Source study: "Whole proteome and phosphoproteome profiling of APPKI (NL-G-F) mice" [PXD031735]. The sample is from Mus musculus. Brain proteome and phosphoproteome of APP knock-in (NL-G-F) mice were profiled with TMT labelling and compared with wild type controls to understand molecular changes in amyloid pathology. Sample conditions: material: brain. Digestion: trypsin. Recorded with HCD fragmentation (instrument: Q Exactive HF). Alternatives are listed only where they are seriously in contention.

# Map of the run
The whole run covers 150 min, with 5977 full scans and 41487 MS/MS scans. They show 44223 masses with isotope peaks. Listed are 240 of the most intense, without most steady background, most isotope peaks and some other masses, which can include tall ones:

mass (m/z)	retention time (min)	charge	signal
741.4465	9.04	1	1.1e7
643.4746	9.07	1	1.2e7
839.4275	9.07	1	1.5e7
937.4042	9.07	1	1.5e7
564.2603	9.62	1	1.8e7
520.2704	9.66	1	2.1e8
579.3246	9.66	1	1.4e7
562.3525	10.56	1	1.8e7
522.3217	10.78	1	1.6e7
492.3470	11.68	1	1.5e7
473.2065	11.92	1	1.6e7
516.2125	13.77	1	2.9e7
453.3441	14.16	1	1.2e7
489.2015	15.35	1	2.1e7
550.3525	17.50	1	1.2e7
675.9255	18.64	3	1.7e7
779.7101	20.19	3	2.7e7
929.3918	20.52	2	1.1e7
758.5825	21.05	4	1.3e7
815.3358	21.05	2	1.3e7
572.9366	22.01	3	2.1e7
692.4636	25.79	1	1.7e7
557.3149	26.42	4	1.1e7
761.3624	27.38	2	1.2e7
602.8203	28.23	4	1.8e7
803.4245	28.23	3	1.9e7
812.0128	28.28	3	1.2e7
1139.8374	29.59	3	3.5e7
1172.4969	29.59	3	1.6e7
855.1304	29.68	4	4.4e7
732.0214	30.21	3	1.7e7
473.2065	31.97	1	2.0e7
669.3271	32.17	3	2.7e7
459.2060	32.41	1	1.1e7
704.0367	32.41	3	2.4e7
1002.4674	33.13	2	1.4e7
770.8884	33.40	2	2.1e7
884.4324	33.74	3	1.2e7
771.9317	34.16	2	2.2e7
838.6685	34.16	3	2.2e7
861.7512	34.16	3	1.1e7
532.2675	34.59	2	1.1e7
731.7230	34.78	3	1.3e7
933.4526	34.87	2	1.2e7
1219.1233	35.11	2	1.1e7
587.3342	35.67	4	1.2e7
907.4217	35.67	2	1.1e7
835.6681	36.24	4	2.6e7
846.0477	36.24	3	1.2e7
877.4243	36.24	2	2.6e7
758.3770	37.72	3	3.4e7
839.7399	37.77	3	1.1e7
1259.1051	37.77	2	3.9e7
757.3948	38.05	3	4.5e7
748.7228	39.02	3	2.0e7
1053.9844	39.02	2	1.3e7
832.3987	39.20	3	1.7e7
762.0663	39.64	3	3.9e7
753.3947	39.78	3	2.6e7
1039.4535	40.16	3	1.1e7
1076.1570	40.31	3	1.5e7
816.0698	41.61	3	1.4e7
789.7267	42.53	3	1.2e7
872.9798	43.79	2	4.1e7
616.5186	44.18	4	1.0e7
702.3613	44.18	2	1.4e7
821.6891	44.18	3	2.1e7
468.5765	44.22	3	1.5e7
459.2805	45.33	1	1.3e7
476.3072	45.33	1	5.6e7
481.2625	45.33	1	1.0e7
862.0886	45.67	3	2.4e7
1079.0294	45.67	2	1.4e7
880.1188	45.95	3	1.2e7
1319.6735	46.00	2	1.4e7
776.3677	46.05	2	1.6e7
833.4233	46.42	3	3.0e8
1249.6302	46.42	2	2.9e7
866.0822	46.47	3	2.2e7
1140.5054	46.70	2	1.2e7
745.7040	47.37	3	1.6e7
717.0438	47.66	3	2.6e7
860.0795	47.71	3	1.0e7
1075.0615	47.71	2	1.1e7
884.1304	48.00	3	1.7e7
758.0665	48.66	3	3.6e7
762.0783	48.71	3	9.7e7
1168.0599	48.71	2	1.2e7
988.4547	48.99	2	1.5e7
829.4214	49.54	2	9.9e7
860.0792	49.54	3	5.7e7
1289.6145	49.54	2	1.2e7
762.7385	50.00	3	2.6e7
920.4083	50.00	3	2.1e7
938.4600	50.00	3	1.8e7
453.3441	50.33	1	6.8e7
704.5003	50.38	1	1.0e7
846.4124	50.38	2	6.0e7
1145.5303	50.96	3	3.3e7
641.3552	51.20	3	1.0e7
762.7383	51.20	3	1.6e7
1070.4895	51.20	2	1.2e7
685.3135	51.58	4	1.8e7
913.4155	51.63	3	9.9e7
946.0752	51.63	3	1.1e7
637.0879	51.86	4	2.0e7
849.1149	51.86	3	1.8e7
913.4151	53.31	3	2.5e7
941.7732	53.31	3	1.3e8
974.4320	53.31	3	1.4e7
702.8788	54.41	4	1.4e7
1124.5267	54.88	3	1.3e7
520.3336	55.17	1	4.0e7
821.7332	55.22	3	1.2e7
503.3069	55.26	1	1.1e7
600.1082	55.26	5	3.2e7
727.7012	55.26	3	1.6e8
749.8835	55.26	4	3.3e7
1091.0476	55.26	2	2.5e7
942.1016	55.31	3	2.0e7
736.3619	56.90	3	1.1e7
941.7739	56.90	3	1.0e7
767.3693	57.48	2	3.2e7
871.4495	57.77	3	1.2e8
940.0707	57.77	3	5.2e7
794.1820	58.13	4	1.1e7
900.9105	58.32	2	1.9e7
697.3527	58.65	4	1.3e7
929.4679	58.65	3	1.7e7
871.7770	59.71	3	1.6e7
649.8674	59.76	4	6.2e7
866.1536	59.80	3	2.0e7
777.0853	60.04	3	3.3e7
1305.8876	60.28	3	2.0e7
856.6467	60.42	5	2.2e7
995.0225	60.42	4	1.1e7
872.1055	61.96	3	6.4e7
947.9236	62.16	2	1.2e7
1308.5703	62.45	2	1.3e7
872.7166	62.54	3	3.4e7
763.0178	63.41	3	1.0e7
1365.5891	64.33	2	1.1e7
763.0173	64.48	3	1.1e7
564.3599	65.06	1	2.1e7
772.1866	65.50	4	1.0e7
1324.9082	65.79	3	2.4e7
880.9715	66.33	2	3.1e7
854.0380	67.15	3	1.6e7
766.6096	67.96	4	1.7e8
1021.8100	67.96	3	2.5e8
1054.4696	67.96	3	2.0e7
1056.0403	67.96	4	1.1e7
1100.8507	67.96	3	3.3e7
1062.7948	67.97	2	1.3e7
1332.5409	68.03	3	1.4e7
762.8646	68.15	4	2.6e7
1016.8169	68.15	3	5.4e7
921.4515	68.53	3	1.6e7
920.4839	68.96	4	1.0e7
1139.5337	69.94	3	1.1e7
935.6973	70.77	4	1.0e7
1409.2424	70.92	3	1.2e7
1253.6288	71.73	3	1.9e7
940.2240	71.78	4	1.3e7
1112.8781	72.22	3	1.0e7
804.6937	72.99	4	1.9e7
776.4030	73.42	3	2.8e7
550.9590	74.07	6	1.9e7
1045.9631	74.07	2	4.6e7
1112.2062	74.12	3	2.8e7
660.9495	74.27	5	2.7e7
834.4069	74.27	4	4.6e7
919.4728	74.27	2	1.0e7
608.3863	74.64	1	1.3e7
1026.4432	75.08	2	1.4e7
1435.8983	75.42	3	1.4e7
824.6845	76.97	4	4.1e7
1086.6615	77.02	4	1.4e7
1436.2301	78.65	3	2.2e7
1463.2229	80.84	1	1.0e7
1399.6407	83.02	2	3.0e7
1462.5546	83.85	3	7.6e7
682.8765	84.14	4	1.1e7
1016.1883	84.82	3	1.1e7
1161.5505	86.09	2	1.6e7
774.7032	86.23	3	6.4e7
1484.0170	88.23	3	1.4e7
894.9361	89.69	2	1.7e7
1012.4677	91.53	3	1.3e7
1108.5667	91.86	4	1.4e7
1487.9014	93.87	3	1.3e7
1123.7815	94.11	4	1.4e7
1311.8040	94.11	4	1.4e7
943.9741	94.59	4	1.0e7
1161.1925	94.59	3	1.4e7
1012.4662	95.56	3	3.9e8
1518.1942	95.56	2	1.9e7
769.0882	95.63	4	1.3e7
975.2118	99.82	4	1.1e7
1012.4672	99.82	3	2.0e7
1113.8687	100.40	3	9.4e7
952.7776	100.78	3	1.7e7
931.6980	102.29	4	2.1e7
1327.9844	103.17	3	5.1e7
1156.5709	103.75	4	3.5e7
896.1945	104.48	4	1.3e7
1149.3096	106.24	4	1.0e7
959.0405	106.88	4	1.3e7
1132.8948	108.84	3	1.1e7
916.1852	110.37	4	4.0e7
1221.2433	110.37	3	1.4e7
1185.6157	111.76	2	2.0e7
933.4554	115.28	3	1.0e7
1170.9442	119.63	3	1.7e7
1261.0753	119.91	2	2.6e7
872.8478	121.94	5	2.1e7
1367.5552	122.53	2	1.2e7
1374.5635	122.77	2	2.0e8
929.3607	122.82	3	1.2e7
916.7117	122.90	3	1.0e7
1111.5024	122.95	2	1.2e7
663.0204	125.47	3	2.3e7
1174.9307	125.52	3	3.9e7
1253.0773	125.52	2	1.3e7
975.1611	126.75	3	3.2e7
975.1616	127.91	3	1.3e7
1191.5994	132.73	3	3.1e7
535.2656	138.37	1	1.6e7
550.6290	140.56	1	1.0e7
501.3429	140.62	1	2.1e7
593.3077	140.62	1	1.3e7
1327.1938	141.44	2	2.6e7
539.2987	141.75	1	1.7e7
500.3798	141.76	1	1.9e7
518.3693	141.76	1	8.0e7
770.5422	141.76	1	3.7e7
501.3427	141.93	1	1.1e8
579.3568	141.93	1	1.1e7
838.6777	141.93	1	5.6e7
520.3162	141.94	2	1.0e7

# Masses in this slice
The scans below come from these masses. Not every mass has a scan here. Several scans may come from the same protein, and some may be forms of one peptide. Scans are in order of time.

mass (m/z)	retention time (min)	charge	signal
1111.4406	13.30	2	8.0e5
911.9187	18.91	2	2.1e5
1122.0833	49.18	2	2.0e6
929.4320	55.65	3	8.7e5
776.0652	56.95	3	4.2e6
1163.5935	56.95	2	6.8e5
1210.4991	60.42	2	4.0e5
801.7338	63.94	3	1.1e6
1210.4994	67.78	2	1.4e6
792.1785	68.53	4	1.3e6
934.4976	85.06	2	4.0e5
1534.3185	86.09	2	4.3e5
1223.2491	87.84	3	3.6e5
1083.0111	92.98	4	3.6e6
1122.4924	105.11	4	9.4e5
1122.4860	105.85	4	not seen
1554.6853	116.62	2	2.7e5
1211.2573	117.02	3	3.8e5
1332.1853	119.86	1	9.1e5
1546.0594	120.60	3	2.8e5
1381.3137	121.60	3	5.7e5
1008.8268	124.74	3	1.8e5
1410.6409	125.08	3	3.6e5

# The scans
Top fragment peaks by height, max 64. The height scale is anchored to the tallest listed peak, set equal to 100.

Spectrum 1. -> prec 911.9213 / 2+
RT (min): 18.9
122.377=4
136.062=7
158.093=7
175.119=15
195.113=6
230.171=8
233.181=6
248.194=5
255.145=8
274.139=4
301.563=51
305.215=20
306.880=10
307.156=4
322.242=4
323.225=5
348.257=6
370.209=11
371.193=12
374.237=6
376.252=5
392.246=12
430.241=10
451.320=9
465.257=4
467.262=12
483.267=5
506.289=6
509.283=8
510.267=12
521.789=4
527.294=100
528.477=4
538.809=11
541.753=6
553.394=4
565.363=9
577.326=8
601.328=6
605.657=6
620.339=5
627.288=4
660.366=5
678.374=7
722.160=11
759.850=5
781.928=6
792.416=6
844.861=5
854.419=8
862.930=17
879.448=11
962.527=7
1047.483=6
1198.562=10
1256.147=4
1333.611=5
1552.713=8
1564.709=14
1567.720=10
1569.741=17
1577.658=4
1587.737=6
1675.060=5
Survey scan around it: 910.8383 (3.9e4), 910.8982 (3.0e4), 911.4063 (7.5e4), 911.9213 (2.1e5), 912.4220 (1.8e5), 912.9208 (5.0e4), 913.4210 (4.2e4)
Labelled peaks: 158.093 (y1-NH3), 175.119 (y1), 305.215 (cleaved tag), 392.246 (b1), 430.241 (y4), 506.289 (b2), 509.283 (y5-H2O), 510.267 (y5-NH3), 527.294 (y5), 577.326 (b3), 660.366 (b4-H2O), 678.374 (b4), 792.416 (b5), 862.930 (precursor-H3PO4(2+)), 879.448 (b6), 1047.483 (y10-H3PO4), 1198.562 (b9-H3PO4), 1333.611 (y13-H3PO4)
Putative IDs:
1. (tmtpro)-SNATNSSYS(ph)PPTGR | 85%
2. (tmtpro)-SNATNSS(ph)YSPPTGR | 10%
The fragments leave the site open.

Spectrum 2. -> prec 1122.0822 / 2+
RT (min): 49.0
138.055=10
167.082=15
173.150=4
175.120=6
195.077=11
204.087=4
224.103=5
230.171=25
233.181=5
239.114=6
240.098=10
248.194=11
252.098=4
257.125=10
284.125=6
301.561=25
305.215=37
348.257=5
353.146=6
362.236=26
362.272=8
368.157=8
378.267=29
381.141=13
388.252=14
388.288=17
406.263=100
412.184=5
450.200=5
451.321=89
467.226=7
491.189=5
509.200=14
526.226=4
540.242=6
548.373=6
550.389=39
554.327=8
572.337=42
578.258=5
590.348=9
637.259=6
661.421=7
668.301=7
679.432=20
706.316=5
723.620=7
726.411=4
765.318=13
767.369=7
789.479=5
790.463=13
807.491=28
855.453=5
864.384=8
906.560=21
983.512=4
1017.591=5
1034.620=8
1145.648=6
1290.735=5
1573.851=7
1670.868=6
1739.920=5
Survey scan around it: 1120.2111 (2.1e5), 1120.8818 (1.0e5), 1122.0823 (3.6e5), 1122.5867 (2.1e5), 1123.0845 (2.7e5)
Labelled peaks: 257.125 (QQ internal), 284.125 (PGE internal), 305.215 (cleaved tag), 378.267 (a1), 406.263 (b1), 412.184 (PGEQ internal), 451.321 (y1), 540.242 (PGEQQ internal), 550.389 (y2), 572.337 (b3-H3PO4), 661.421 (y3-H2O), 668.301 (PGEQQQ internal), 679.432 (y3), 726.411 (b5-H3PO4), 767.369 (b4), 789.479 (y4-H2O), 790.463 (y4-NH3), 807.491 (y4), 855.453 (b6-H3PO4), 906.560 (y5), 983.512 (b7-H3PO4), 1017.591 (y6-NH3), 1034.620 (y6), 1145.648 (y7-NH3), 1290.735 (y8), 1573.851 (y11), 1739.920 (y13-H3PO4)
Putative IDs:
1. (tmtpro)-TPS(ph)PGEQQQVQEVK(tmtpro) | 98%

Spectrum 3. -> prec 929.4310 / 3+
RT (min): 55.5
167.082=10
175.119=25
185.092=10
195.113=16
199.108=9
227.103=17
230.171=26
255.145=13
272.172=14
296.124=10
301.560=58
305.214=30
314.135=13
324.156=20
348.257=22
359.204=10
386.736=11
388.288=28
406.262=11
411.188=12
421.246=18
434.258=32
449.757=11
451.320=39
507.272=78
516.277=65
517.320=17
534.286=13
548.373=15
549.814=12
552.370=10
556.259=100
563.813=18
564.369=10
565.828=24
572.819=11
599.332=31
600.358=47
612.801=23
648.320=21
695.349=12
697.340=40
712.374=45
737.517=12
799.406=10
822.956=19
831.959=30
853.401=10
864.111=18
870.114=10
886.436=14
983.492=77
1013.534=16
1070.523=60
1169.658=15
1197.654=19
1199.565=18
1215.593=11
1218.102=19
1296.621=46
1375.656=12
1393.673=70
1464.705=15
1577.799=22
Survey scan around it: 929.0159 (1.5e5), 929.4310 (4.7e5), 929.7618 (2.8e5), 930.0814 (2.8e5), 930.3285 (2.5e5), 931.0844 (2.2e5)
Labelled peaks: 167.082 (SP-H2O internal), 175.119 (y1), 185.092 (SP internal), 195.113 (PP internal), 199.108 (PE-CO internal), 227.103 (PE internal), 255.145 (y2-NH3), 272.172 (y2), 296.124 (PES-H2O internal), 305.214 (cleaved tag), 314.135 (PES internal), 324.156 (PPE internal), 359.204 (y3), 386.736 (b4-H3PO4(2+)), 406.262 (a1), 411.188 (PPES internal), 434.258 (b1), 556.259 (b7-H3PO4(2+)), 612.801 (b8-H3PO4(2+)), 648.320 (b9-H3PO4(2+)), 695.349 (y7-NH3), 697.340 (y14(2+)), 712.374 (y7), 799.406 (y8), 886.436 (y9), 983.492 (y10), 1070.523 (y11), 1199.565 (y12), 1296.621 (y13), 1375.656 (y14-H2O), 1393.673 (y14), 1464.705 (y15), 1577.799 (y16)
Putative IDs:
1. (tmtpro)-ELS(ph)RS(ph)GDLAPPESPSSPGQASPR | 99%

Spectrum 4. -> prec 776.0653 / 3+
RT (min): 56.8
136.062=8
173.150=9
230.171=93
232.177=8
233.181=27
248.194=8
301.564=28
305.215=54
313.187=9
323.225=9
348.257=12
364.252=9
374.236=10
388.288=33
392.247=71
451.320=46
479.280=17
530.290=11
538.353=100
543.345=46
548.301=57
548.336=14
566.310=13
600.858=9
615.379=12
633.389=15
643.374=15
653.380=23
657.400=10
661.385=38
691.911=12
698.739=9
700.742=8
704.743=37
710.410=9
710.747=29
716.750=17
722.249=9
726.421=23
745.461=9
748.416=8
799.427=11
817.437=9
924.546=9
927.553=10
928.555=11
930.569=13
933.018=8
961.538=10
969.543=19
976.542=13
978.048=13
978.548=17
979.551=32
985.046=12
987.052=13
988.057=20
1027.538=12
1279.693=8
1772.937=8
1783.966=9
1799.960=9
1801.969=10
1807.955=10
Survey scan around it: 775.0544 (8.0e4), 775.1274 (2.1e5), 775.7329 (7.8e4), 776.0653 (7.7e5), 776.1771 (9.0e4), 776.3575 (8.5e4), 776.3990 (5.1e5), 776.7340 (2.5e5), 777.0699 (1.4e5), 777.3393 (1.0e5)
Labelled peaks: 305.215 (cleaved tag), 364.252 (a1), 392.247 (b1), 451.320 (y1), 479.280 (b2), 538.353 (y2), 543.345 (y4(2+)), 548.301 (b3-H2O), 566.310 (b3), 600.858 (y5(2+)), 653.380 (y3), 657.400 (y6(2+)), 661.385 (b4-H2O), 691.911 (y7-H3PO4(2+)), 748.416 (b5-H3PO4)
Putative IDs:
1. (tmtpro)-SSSIS(ph)S(ph)IDK(tmtpro)DSK(tmtpro) | 90%
2. (tmtpro)-SSS(ph)ISS(ph)IDK(tmtpro)DSK(tmtpro) | 10%
The fragments leave the site open.

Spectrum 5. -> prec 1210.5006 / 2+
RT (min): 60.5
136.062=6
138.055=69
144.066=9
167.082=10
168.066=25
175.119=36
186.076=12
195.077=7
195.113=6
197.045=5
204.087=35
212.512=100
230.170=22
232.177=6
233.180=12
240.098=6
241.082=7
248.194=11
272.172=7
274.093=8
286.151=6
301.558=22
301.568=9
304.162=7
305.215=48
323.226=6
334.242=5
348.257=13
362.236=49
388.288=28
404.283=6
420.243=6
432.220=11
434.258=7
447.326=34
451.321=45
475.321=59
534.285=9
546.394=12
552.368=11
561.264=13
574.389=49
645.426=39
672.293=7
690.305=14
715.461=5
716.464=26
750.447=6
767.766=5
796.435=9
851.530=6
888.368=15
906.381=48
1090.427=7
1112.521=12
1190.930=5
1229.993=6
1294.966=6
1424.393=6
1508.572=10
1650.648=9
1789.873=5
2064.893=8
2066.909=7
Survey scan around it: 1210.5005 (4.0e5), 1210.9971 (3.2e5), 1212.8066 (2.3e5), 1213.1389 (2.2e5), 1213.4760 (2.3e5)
Labelled peaks: 175.119 (y1), 286.151 (y2-H2O), 304.162 (y2), 305.215 (cleaved tag), 334.242 (a1), 362.236 (b1), 432.220 (y3), 447.326 (a2), 475.321 (b2), 546.394 (a3), 561.264 (y4), 574.389 (b3), 645.426 (b4), 672.293 (y5-H2O), 690.305 (y5), 716.464 (b5), 888.368 (y7-H2O), 906.381 (y7), 1090.427 (y9-H3PO4)
Putative IDs:
1. (tmtpro)-GLVAAYS(ph)GES(ph)DSEEEQER | 40%
2. (tmtpro)-GLVAAY(ph)SGES(ph)DSEEEQER | 30%
3. (tmtpro)-GLVAAY(ph)S(ph)GESDSEEEQER | 20%
4. (tmtpro)-GLVAAYS(ph)GESDS(ph)EEEQER | 5%
The fragments leave the site open.

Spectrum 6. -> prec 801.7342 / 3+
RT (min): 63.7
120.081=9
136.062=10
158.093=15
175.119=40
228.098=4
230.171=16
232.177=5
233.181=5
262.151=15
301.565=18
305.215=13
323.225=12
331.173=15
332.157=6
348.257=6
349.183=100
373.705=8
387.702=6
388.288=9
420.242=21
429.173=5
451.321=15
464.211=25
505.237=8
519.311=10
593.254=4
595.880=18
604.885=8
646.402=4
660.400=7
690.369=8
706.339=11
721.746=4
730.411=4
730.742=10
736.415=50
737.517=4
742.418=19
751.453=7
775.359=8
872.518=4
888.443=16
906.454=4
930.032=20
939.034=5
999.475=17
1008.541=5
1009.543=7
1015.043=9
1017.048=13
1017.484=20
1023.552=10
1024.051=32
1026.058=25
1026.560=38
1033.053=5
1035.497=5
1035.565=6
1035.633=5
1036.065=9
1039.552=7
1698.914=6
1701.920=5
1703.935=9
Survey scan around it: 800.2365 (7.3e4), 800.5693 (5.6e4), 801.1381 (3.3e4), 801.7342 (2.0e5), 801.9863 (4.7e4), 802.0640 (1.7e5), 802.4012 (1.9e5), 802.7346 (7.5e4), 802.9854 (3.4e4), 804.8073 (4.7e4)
Labelled peaks: 158.093 (y1-NH3), 175.119 (y1), 262.151 (y2), 305.215 (cleaved tag), 331.173 (y3-H2O), 332.157 (y3-NH3), 349.183 (y3), 464.211 (y4), 593.254 (y5), 595.880 (b5-H3PO4(2+)), 660.400 (b6-H3PO4(2+)), 706.339 (y6), 737.517 (b1), 775.359 (y7-H3PO4), 888.443 (y8-H3PO4), 1017.484 (y9-H3PO4)
Putative IDs:
1. (tmtpro)-K(tmtpro)IS(ph)RDELS(ph)LEDSSR | 99%

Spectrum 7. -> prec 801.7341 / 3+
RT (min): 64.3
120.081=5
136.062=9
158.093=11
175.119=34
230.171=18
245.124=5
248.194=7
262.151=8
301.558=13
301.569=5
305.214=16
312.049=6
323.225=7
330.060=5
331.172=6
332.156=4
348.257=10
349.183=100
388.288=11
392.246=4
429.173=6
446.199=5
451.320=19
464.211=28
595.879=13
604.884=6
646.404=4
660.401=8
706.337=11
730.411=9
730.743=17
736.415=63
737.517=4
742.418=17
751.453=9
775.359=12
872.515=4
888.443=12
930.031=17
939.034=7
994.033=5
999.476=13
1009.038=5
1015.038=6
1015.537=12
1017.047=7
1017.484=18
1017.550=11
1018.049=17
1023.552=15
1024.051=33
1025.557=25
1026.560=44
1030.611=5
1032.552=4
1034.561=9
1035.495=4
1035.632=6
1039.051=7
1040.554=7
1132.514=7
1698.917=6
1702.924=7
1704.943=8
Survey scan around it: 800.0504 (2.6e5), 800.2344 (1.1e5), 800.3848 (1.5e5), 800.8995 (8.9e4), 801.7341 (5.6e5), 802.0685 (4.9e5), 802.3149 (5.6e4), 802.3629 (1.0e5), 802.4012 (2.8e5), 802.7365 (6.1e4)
Same precursor as scan 6. The peaks in common include scan 6's b1, y1, y2, y3, y4 and y6.
Labelled peaks: 158.093 (y1-NH3), 175.119 (y1), 245.124 (y2-NH3), 262.151 (y2), 305.214 (cleaved tag), 331.172 (y3-H2O), 332.156 (y3-NH3), 349.183 (y3), 446.199 (y4-H2O), 464.211 (y4), 595.879 (b5-H3PO4(2+)), 660.401 (b6-H3PO4(2+)), 706.337 (y6), 737.517 (b1), 775.359 (y7-H3PO4), 888.443 (y8-H3PO4), 1017.484 (y9-H3PO4), 1132.514 (y10-H3PO4)
Putative IDs:
1. (tmtpro)-K(tmtpro)IS(ph)RDELS(ph)LEDSSR | 99%

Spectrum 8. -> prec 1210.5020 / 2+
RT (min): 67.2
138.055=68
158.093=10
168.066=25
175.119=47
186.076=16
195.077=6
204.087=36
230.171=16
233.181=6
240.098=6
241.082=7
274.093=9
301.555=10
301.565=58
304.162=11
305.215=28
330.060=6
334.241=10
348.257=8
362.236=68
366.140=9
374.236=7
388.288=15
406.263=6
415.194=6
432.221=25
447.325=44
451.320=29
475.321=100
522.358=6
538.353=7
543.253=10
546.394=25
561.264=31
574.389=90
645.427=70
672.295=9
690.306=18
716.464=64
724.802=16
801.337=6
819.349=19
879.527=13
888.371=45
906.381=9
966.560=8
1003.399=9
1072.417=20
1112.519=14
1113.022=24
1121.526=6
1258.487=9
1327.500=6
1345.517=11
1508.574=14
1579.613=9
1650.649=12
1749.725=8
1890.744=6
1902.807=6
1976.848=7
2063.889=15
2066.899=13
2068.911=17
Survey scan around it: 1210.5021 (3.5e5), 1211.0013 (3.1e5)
Labelled peaks: 158.093 (y1-NH3), 175.119 (y1), 304.162 (y2), 305.215 (cleaved tag), 334.241 (a1), 362.236 (b1), 415.194 (y3-NH3), 432.221 (y3), 447.325 (a2), 475.321 (b2), 543.253 (y4-H2O), 546.394 (a3), 561.264 (y4), 574.389 (b3), 645.427 (b4), 672.295 (y5-H2O), 690.306 (y5), 716.464 (b5), 801.337 (y6-H2O), 819.349 (y6), 879.527 (b6), 888.371 (y7-H3PO4), 966.560 (b7), 1003.399 (y8-H3PO4)
Putative IDs:
1. (tmtpro)-GLVAAYSGES(ph)DS(ph)EEEQER | 90%
2. (tmtpro)-GLVAAYS(ph)GESDS(ph)EEEQER | 10%
The fragments leave the site open.

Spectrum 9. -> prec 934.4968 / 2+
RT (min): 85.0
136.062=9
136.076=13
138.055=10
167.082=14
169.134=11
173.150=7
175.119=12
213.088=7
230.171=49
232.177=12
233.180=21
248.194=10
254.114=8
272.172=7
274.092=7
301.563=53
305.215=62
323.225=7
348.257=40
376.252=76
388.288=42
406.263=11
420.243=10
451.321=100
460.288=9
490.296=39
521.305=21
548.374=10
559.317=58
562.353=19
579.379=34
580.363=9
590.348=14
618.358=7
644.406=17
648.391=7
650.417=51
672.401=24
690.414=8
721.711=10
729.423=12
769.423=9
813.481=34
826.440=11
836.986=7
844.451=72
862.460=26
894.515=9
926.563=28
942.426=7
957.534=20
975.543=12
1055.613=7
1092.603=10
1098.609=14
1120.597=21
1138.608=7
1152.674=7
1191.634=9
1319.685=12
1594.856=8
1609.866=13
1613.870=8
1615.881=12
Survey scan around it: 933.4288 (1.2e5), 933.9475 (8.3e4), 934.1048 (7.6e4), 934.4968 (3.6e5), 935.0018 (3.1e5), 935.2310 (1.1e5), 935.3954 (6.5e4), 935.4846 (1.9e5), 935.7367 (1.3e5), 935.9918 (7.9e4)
Labelled peaks: 136.076 (immonium Y), 305.215 (cleaved tag), 348.257 (a1), 376.252 (b1), 451.321 (y1), 490.296 (b2), 521.305 (y6(2+)), 559.317 (b3-H3PO4), 562.353 (y2-NH3), 579.379 (y2), 650.417 (y3), 672.401 (b4-H3PO4), 729.423 (b5-H3PO4), 813.481 (y4), 844.451 (b6-H3PO4), 926.563 (y5), 942.426 (b6), 957.534 (b7-H3PO4), 1098.609 (y7), 1120.597 (b8-H3PO4), 1191.634 (b9-H3PO4), 1319.685 (b10-H3PO4)
Putative IDs:
1. (tmtpro)-ANS(ph)LGDLYAQK(tmtpro) | 99%

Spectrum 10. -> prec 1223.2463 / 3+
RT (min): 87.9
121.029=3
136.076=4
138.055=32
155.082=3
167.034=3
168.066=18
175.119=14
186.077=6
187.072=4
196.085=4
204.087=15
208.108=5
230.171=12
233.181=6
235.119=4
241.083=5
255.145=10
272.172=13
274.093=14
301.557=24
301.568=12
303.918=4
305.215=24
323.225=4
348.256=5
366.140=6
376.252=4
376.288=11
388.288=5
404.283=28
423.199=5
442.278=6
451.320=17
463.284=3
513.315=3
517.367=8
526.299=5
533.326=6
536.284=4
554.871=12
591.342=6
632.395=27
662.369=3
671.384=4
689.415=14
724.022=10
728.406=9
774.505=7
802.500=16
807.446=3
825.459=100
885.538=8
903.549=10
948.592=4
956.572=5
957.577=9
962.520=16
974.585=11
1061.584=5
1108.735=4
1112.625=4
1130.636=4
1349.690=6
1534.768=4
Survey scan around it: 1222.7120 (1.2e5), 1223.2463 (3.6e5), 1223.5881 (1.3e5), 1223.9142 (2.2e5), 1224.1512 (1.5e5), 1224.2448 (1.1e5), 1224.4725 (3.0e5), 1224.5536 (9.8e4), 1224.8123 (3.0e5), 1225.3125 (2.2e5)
Labelled peaks: 155.082 (PG internal), 175.119 (y1), 235.119 (HP internal), 255.145 (y2-NH3), 272.172 (y2), 305.215 (cleaved tag), 376.288 (a1), 404.283 (b1), 442.278 (y4), 513.315 (y5), 517.367 (b2), 632.395 (b3), 671.384 (y7), 689.415 (b4), 728.406 (y8), 774.505 (a5), 802.500 (b5), 807.446 (y9-H2O), 825.459 (y9), 885.538 (b6-H2O), 903.549 (b6), 956.572 (b7-H2O), 957.577 (b7-H2O M+1), 962.520 (y10), 974.585 (b7), 1061.584 (y11), 1130.636 (b9-H3PO4), 1349.690 (y15), 1534.768 (y18)
Putative IDs:
1. (tmtpro)-VLDGLTASS(ph)PGSGSSSGSNSGGAGSGSVHPGGTAGLPR picked at isotope +1 | 50%
2. (tmtpro)-VLDGLTAS(ph)SPGSGSSSGSN(deam)SGGAGSGSVHPGGTAGLPR | 15%
3. (tmtpro)-VLDGLTAS(ph)SPGSGSSSGSNSGGAGSGSVHPGGTAGLPR picked at isotope +1 | 10%

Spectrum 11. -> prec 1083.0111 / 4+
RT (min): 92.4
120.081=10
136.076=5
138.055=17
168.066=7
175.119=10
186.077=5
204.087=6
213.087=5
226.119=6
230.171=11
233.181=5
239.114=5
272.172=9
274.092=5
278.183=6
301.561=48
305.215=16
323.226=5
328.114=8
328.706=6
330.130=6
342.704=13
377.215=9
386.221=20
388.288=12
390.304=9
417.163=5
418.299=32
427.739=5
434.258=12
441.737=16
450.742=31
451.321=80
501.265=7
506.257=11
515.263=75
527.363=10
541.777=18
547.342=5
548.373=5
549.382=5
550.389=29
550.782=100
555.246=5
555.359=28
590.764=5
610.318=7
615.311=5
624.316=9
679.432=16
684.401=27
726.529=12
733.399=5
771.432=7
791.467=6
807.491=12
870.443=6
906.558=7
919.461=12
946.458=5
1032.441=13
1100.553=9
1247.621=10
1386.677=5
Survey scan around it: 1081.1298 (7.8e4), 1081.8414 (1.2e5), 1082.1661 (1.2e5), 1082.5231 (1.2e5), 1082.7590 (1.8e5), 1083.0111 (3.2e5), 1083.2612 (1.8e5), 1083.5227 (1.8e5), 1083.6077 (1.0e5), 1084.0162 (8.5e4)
Labelled peaks: 120.081 (immonium F), 136.076 (immonium Y), 213.087 (PD internal), 278.183 (b2(2+)), 305.215 (cleaved tag), 328.114 (PDD internal), 330.130 (EEA internal), 342.704 (b3(2+)), 377.215 (b4-H2O(2+)), 386.221 (b4(2+)), 390.304 (a1), 417.163 (SEEA internal), 418.299 (b1), 441.737 (b5-H2O(2+)), 450.742 (b5(2+)), 451.321 (y1), 506.257 (b6-H2O(2+)), 515.263 (b6(2+)), 527.363 (a2), 541.777 (b7-H2O(2+)), 550.389 (y2), 550.782 (b7(2+)), 555.359 (b2), 615.311 (b8-H2O(2+)), 624.316 (b8(2+)), 679.432 (y3), 684.401 (b3), 771.432 (b4), 807.491 (y4), 906.558 (y5), 919.461 (y13(2+)), 1100.553 (b7), 1247.621 (b8)
Putative IDs:
1. (tmtpro)-LHESEEAFIPDDSSQYRT(ph)PS(ph)PGEQQQVQEVK(tmtpro) picked at isotope +2 | 30%
2. (tmtpro)-LHESEEAFIPDDS(ph)SQYRTPS(ph)PGEQQQVQEVK(tmtpro) picked at isotope +2 | 15%
3. (tmtpro)-LHESEEAFIPDDSS(ph)QYRTPS(ph)PGEQQQVQEVK(tmtpro) picked at isotope +2 | 10%
4. (tmtpro)-LHESEEAFIPDDS(ph)SQYRT(ph)PSPGEQQQVQEVK(tmtpro) picked at isotope +2 | 5%
The fragments leave the site open.

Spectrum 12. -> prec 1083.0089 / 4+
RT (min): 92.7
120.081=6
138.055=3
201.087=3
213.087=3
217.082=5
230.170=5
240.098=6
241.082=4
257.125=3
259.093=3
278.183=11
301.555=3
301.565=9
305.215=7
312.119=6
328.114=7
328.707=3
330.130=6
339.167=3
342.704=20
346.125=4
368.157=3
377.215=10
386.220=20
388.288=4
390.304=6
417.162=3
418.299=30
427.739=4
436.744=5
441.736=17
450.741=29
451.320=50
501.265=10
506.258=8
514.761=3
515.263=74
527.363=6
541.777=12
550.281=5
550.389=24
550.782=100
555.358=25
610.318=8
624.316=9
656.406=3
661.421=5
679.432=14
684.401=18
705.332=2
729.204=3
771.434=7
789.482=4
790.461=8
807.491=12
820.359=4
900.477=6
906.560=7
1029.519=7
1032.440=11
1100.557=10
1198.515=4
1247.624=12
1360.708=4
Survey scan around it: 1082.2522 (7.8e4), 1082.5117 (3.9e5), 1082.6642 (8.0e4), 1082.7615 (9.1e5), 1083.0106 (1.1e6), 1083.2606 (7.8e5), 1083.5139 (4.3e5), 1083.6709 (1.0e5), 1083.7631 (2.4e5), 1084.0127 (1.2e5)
Labelled peaks: 120.081 (immonium F), 201.087 (EA internal), 213.087 (PD internal), 217.082 (ES internal), 241.082 (EE-H2O internal), 257.125 (QQ internal), 259.093 (EE internal), 278.183 (b2(2+)), 305.215 (cleaved tag), 312.119 (EEA-H2O internal), 328.114 (PDD internal), 330.130 (EEA internal), 342.704 (b3(2+)), 346.125 (ESE internal), 377.215 (b4-H2O(2+)), 386.220 (b4(2+)), 390.304 (a1), 417.162 (SEEA internal), 418.299 (b1), 441.736 (b5-H2O(2+)), 450.741 (b5(2+)), 451.320 (y1), 506.258 (b6-H2O(2+)), 515.263 (b6(2+)), 527.363 (a2), 541.777 (b7-H2O(2+)), 550.389 (y2), 550.782 (b7(2+)), 555.358 (b2), 624.316 (b8(2+)), 656.406 (a3), 661.421 (y3-H2O), 679.432 (y3), 684.401 (b3), 771.434 (b4), 789.482 (y4-H2O), 790.461 (y4-NH3), 807.491 (y4), 900.477 (b5), 906.560 (y5), 1029.519 (b6), 1100.557 (b7), 1247.624 (b8), 1360.708 (b9)
Putative IDs:
1. (tmtpro)-LHESEEAFIPDDSSQYRT(ph)PS(ph)PGEQQQVQEVK(tmtpro) picked at isotope +2 | 30%
2. (tmtpro)-LHESEEAFIPDDS(ph)SQYRTPS(ph)PGEQQQVQEVK(tmtpro) picked at isotope +2 | 10%
3. (tmtpro)-LHESEEAFIPDDSS(ph)QYRTPS(ph)PGEQQQVQEVK(tmtpro) picked at isotope +2 | 10%
4. (tmtpro)-LHESEEAFIPDDS(ph)SQYRT(ph)PSPGEQQQVQEVK(tmtpro) picked at isotope +2 | 10%
The fragments leave the site open.

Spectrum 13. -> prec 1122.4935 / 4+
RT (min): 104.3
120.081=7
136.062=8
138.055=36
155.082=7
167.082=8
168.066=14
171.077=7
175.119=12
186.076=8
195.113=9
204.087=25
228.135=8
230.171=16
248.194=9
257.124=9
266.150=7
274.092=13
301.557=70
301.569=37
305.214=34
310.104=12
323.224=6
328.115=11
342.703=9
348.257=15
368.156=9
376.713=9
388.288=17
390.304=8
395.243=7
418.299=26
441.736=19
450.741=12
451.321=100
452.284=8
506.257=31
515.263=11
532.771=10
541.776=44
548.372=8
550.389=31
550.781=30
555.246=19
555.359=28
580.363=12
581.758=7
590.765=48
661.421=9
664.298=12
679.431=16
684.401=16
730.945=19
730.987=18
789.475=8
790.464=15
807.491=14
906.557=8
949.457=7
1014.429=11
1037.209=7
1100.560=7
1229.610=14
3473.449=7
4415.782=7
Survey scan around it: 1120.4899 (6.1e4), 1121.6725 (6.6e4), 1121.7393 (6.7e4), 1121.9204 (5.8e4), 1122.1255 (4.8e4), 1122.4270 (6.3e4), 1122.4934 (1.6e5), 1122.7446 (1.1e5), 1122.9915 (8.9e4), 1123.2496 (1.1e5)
Labelled peaks: 120.081 (immonium F), 155.082 (PG internal), 228.135 (QV internal), 257.124 (QQ internal), 305.214 (cleaved tag), 328.115 (PDD internal), 342.703 (b3(2+)), 390.304 (a1), 395.243 (y4-H2O(2+)), 418.299 (b1), 441.736 (b5-H3PO4(2+)), 451.321 (y1), 506.257 (b6-H3PO4(2+)), 541.776 (b7-H3PO4(2+)), 550.389 (y2), 555.246 (b6(2+)), 555.359 (b2), 581.758 (b7-H2O(2+)), 590.765 (b7(2+)), 661.421 (y3-H2O), 664.298 (b8(2+)), 679.431 (y3), 684.401 (b3), 789.475 (y4-H2O), 790.464 (y4-NH3), 807.491 (y4), 906.557 (y5), 1229.610 (b8-H3PO4)
Putative IDs:
1. (tmtpro)-LHES(ph)EEAFIPDDS(ph)SQYRT(ph)PS(ph)PGEQQQVQEVK(tmtpro) | 20%
2. (tmtpro)-LHES(ph)EEAFIPDDSS(ph)QYRT(ph)PS(ph)PGEQQQVQEVK(tmtpro) | 20%
3. (tmtpro)-LHES(ph)EEAFIPDDSSQY(ph)RT(ph)PS(ph)PGEQQQVQEVK(tmtpro) | 10%
4. (tmtpro)-LHES(ph)EEAFIPDDS(ph)S(ph)QYRTPS(ph)PGEQQQVQEVK(tmtpro) | 10%
The fragments leave the site open.

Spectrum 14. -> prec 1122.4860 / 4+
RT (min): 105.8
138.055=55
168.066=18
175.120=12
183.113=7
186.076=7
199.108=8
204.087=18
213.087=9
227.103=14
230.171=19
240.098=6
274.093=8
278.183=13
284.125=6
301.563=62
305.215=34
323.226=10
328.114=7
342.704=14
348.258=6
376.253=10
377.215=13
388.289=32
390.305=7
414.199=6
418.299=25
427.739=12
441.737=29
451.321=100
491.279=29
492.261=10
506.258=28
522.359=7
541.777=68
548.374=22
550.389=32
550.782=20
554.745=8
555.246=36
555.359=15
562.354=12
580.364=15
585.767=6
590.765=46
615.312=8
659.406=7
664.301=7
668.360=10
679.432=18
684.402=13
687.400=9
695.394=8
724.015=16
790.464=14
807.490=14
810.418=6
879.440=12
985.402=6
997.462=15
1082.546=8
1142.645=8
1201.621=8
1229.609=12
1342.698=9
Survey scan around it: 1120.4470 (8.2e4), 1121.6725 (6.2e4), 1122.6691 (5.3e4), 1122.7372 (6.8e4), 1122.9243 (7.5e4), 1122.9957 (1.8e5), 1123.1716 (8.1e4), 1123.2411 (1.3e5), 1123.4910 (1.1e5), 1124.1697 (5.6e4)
Labelled peaks: 213.087 (PD internal), 278.183 (b2(2+)), 284.125 (PGE internal), 305.215 (cleaved tag), 328.114 (PDD internal), 342.704 (b3(2+)), 377.215 (b4-H3PO4(2+)), 390.305 (a1), 418.299 (b1), 441.737 (b5-H3PO4(2+)), 451.321 (y1), 506.258 (b6-H3PO4(2+)), 541.777 (b7-H3PO4(2+)), 550.389 (y2), 555.246 (b6(2+)), 555.359 (b2), 590.765 (b7(2+)), 615.312 (b8-H3PO4(2+)), 664.301 (b8(2+)), 679.432 (y3), 684.402 (b3), 790.464 (y4-NH3), 807.490 (y4), 1082.546 (b7-H3PO4), 1229.609 (b8-H3PO4), 1342.698 (b9-H3PO4)
Putative IDs:
1. (tmtpro)-LHES(ph)EEAFIPDDS(ph)SQYRT(ph)PS(ph)PGEQQQVQEVK(tmtpro) | 20%
2. (tmtpro)-LHES(ph)EEAFIPDDSS(ph)QYRT(ph)PS(ph)PGEQQQVQEVK(tmtpro) | 20%
3. (tmtpro)-LHES(ph)EEAFIPDDSSQY(ph)RT(ph)PS(ph)PGEQQQVQEVK(tmtpro) | 10%
4. (tmtpro)-LHES(ph)EEAFIPDDS(ph)S(ph)QYRTPS(ph)PGEQQQVQEVK(tmtpro) | 10%
The fragments leave the site open.

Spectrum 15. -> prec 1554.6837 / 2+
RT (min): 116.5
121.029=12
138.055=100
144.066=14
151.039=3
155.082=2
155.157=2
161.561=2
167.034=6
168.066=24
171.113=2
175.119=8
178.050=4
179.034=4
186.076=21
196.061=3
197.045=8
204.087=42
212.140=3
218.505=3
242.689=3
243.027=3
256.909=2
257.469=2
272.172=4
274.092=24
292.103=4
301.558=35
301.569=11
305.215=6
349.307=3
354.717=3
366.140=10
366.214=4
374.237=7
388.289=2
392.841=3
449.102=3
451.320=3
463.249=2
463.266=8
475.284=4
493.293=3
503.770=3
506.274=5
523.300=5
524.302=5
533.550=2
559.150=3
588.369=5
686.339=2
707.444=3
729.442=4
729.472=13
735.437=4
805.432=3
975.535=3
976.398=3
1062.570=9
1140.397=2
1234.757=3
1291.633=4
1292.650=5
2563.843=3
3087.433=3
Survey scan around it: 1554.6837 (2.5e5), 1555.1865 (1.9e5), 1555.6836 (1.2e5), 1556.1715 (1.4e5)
Labelled peaks: 175.119 (y1), 272.172 (y2), 305.215 (cleaved tag), 475.284 (b2-H3PO4), 506.274 (y5-NH3), 523.300 (y5), 524.302 (y5 M+1), 588.369 (b3-H3PO4), 686.339 (b3), 735.437 (b4-H3PO4), 805.432 (y9), 975.535 (y11), 1062.570 (y12), 1291.633 (y15)
Putative IDs:
1. (tmtpro)-S(ph)TLFLS(ph)TDAGDEDGGDSGLGPGAPPGPR picked at isotope +1 | 55%
2. (tmtpro)-S(ph)TLFLST(ph)DAGDEDGGDSGLGPGAPPGPR picked at isotope +1 | 30%
The fragments leave the site open.

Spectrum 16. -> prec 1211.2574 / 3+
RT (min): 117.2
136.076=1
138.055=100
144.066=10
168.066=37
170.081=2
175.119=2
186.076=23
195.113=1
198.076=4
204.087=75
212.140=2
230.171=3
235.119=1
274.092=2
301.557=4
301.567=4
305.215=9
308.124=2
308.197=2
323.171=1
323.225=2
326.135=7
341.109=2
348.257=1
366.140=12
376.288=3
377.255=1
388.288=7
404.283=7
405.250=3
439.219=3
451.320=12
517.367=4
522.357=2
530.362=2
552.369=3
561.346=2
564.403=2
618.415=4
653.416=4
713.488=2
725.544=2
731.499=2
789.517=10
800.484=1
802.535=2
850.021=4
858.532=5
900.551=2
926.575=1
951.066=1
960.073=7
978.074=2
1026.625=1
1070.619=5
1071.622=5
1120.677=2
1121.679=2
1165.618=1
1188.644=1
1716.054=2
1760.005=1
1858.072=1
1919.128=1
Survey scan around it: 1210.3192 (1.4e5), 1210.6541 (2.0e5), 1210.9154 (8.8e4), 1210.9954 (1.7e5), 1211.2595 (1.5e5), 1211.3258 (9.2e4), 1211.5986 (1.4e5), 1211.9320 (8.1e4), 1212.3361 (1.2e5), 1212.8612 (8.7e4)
Labelled peaks: 138.055 (ox HexNAc fragment), 144.066 (ox HexNAc fragment), 168.066 (ox HexNAc-2H2O), 186.076 (ox HexNAc-H2O), 204.087 (ox HexNAc), 305.215 (cleaved tag), 366.140 (ox HexHexNAc), 376.288 (a1), 404.283 (b1), 451.320 (y1), 517.367 (b2), 552.369 (y2), 618.415 (b3), 653.416 (y3), 713.488 (b4-H2O), 731.499 (b4), 800.484 (y4), 802.535 (b5), 858.532 (Y0(2+)), 960.073 (Y1(2+)), 1716.054 (Y0), 1919.128 (Y1)
Putative IDs:
1. (tmtpro)-VLTLANFTTK(tmtpro), glycosylated (about 1915 Da of glycan, composition uncertain), taking the precursor as the M+1 isotope peak | 90%

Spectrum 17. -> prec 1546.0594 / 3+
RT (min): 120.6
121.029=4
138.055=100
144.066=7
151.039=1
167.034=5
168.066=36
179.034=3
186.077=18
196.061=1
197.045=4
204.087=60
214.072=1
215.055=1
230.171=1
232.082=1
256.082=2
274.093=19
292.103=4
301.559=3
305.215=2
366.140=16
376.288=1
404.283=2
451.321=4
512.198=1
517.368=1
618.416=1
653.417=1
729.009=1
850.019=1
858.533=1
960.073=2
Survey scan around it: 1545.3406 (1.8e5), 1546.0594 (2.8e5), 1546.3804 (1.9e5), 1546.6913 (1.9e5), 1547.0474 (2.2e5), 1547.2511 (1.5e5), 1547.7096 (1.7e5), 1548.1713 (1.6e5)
Labelled peaks: 138.055 (ox HexNAc fragment), 144.066 (ox HexNAc fragment), 168.066 (ox HexNAc-2H2O), 186.077 (ox HexNAc-H2O), 204.087 (ox HexNAc), 274.093 (ox NeuAc-H2O), 292.103 (ox NeuAc), 305.215 (cleaved tag), 366.140 (ox HexHexNAc), 376.288 (a1), 404.283 (b1), 451.321 (y1), 512.198 (ox HexHexNAcFuc), 517.368 (b2), 618.416 (b3), 653.417 (y3), 858.533 (Y0(2+)), 960.073 (Y1(2+))
Putative IDs:
1. (tmtpro)-VLTLANFTTK(tmtpro), glycosylated (about 2920 Da of glycan, composition uncertain) | 90%

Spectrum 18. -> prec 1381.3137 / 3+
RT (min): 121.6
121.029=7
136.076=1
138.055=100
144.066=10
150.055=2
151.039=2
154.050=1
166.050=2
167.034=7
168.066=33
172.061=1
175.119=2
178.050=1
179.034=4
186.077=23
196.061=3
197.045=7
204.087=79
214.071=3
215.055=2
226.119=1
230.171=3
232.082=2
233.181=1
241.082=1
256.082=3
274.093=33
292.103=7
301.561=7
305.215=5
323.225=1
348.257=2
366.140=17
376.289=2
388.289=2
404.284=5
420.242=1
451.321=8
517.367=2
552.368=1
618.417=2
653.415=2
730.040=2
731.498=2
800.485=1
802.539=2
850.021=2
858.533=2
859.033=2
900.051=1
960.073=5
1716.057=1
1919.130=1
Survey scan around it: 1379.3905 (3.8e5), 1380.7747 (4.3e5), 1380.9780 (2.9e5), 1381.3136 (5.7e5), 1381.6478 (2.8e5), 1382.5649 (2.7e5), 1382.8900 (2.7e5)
Labelled peaks: 138.055 (ox HexNAc fragment), 144.066 (ox HexNAc fragment), 168.066 (ox HexNAc-2H2O), 186.077 (ox HexNAc-H2O), 204.087 (ox HexNAc), 305.215 (cleaved tag), 366.140 (ox HexHexNAc), 376.289 (a1), 404.284 (b1), 451.321 (y1), 517.367 (b2), 552.368 (y2), 618.417 (b3), 653.415 (y3), 731.498 (b4), 800.485 (y4), 802.539 (b5), 858.533 (Y0(2+)), 859.033 (Y0(2+) M+1), 960.073 (Y1(2+)), 1716.057 (Y0), 1919.130 (Y1)
Putative IDs:
1. (tmtpro)-VLTLANFTTK(tmtpro), glycosylated (about 2426 Da of glycan, composition uncertain) | 90%

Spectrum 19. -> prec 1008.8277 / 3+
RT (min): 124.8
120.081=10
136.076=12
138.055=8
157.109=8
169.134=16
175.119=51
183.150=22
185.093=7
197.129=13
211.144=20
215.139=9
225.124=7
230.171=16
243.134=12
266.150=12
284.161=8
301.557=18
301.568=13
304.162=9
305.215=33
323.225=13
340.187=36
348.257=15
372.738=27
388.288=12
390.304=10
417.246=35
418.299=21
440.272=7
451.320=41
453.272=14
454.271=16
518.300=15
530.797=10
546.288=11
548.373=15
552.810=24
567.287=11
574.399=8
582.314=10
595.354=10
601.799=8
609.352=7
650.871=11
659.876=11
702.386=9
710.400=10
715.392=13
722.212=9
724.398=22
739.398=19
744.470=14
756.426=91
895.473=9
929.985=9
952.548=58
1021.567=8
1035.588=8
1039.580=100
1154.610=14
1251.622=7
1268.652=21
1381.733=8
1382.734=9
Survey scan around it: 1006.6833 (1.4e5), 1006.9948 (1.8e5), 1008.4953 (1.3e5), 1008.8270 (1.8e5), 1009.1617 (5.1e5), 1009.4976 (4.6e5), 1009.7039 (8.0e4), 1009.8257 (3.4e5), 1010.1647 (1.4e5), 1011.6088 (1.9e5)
Labelled peaks: 136.076 (immonium Y), 157.109 (y1-H2O), 169.134 (PV-CO internal), 175.119 (y1), 183.150 (PL-CO internal), 185.093 (SP internal), 197.129 (PV internal), 211.144 (PL internal), 215.139 (LT internal), 225.124 (EL-H2O internal), 243.134 (EL internal), 266.150 (SPV-H2O internal), 284.161 (SPV internal), 304.162 (y2), 305.215 (cleaved tag), 340.187 (PLE internal), 372.738 (b4-H3PO4(2+)), 390.304 (a1), 417.246 (y3), 418.299 (b1), 453.272 (PLEL internal), 454.271 (b5-H3PO4(2+)), 518.300 (b6-H3PO4(2+)), 546.288 (y4), 567.287 (b6(2+)), 574.399 (b2), 582.314 (PLELE internal), 601.799 (b7-H3PO4(2+)), 739.398 (y6-NH3), 744.470 (b4-H3PO4), 756.426 (y6), 952.548 (y8), 1021.567 (y9-H2O), 1035.588 (b6-H3PO4), 1039.580 (y9), 1154.610 (y10), 1251.622 (y11-NH3), 1268.652 (y11), 1381.733 (y12), 1382.734 (y12 M+1)
Putative IDs:
1. (tmtpro)-IRTS(ph)YQS(ph)LTELNDSPVPLELER | 70%
2. (tmtpro)-IRT(ph)SYQS(ph)LTELNDSPVPLELER | 20%
The fragments leave the site open.

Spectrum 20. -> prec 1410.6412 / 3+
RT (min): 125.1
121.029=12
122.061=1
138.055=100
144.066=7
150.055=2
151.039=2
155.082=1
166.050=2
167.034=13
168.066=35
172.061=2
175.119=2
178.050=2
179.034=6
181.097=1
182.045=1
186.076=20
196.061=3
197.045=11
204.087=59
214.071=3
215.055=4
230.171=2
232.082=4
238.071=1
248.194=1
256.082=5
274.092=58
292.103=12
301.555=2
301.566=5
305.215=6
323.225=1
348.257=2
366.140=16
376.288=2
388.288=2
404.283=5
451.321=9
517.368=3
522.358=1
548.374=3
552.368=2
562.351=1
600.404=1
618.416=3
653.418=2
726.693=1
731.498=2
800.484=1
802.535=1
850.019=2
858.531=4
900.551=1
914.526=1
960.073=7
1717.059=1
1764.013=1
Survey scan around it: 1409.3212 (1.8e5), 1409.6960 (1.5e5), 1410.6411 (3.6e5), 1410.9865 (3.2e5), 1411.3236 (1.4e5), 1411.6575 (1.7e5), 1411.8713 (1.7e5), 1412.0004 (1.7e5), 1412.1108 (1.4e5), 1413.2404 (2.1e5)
Labelled peaks: 138.055 (ox HexNAc fragment), 144.066 (ox HexNAc fragment), 168.066 (ox HexNAc-2H2O), 186.076 (ox HexNAc-H2O), 204.087 (ox HexNAc), 274.092 (ox NeuAc-H2O), 292.103 (ox NeuAc), 305.215 (cleaved tag), 366.140 (ox HexHexNAc), 376.288 (a1), 404.283 (b1), 451.321 (y1), 517.368 (b2), 552.368 (y2), 600.404 (b3-H2O), 618.416 (b3), 653.418 (y3), 731.498 (b4), 800.484 (y4), 802.535 (b5), 858.531 (Y0(2+)), 914.526 (y5), 960.073 (Y1(2+))
Putative IDs:
1. (tmtpro)-VLTLANFTTK(tmtpro) with an N-glycan of about 2513 Da, composition not settled, taking the precursor as the M+1 isotope peak | 90%

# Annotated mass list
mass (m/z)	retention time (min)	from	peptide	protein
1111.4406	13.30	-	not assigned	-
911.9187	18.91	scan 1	(tmtpro)-SNATNSSYS(ph)PPTGR (site uncertain)	Tiam1
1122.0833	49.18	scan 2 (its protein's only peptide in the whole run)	(tmtpro)-TPS(ph)PGEQQQVQEVK(tmtpro)	Small membrane A-kinase anchor protein (Q9CPS8) (rests on one peptide)
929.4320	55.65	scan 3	(tmtpro)-ELS(ph)RS(ph)GDLAPPESPSSPGQASPR	Spata2l
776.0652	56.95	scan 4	(tmtpro)-SSSIS(ph)S(ph)IDK(tmtpro)DSK(tmtpro) (site uncertain)	Stxbp5l
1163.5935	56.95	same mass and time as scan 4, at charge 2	(tmtpro)-SSSIS(ph)S(ph)IDK(tmtpro)DSK(tmtpro) (site uncertain)	Stxbp5l
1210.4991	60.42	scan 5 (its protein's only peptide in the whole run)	(tmtpro)-GLVAAYS(ph)GES(ph)DSEEEQER (site uncertain)	Rbm10 (rests on one peptide)
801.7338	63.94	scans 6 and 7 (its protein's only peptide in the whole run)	(tmtpro)-K(tmtpro)IS(ph)RDELS(ph)LEDSSR	Stim2 (rests on one peptide)
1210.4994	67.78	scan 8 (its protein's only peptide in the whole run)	(tmtpro)-GLVAAYSGES(ph)DS(ph)EEEQER (site uncertain)	Rbm10 (rests on one peptide)
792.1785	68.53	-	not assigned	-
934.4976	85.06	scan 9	(tmtpro)-ANS(ph)LGDLYAQK(tmtpro)	Tiam1
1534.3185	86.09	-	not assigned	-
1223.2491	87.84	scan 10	(tmtpro)-VLDGLTASS(ph)PGSGSSSGSNSGGAGSGSVHPGGTAGLPR picked at isotope +1 (only a guess)	Stxbp5l, if the peptide is right
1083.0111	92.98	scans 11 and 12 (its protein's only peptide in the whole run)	(tmtpro)-LHESEEAFIPDDSSQYRT(ph)PS(ph)PGEQQQVQEVK(tmtpro) picked at isotope +2 (only a guess)	Small membrane A-kinase anchor protein (Q9CPS8), if the peptide is right (rests on one peptide)
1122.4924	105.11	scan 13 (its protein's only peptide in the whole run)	(tmtpro)-LHES(ph)EEAFIPDDS(ph)SQYRT(ph)PS(ph)PGEQQQVQEVK(tmtpro) (only a guess)	Small membrane A-kinase anchor protein (Q9CPS8), if the peptide is right (rests on one peptide)
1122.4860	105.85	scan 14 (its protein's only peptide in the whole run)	(tmtpro)-LHES(ph)EEAFIPDDS(ph)SQYRT(ph)PS(ph)PGEQQQVQEVK(tmtpro) (only a guess)	Small membrane A-kinase anchor protein (Q9CPS8), if the peptide is right (rests on one peptide)
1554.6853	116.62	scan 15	(tmtpro)-S(ph)TLFLS(ph)TDAGDEDGGDSGLGPGAPPGPR picked at isotope +1 (site uncertain)	Shank1
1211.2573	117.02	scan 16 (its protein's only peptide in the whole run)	(tmtpro)-VLTLANFTTK(tmtpro) with an N-glycan of about 1915 Da, composition not settled, taking the precursor as the M+1 isotope peak	Thy1 (rests on one peptide)
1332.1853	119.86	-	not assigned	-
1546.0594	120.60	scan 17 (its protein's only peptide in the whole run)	(tmtpro)-VLTLANFTTK(tmtpro) with an N-glycan of about 2920 Da, composition not settled	Thy1 (rests on one peptide)
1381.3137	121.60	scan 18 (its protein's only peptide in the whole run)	(tmtpro)-VLTLANFTTK(tmtpro) carrying about 2426 Da of N-glycan of unsettled composition	Thy1 (rests on one peptide)
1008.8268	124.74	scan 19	(tmtpro)-IRTS(ph)YQS(ph)LTELNDSPVPLELER (site uncertain)	Stxbp5l
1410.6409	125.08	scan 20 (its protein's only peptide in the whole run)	(tmtpro)-VLTLANFTTK(tmtpro) with an N-glycan of about 2513 Da, composition not settled, taking the precursor as the M+1 isotope peak	Thy1 (rests on one peptide)

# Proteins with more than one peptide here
- Scans 1 and 9: 2 peptides of Rho guanine nucleotide exchange factor TIAM1 (Tiam1, Q60610). These scans cover residues 229-239 and 350-363 of its 1591 residues.
- Scans 4 and 19: 2 peptides of Syntaxin-binding protein 5-like (Stxbp5l, Q5DQR4). These scans cover residues 721-742 and 817-828 of its 1185 residues. Scan 10 may belong here too.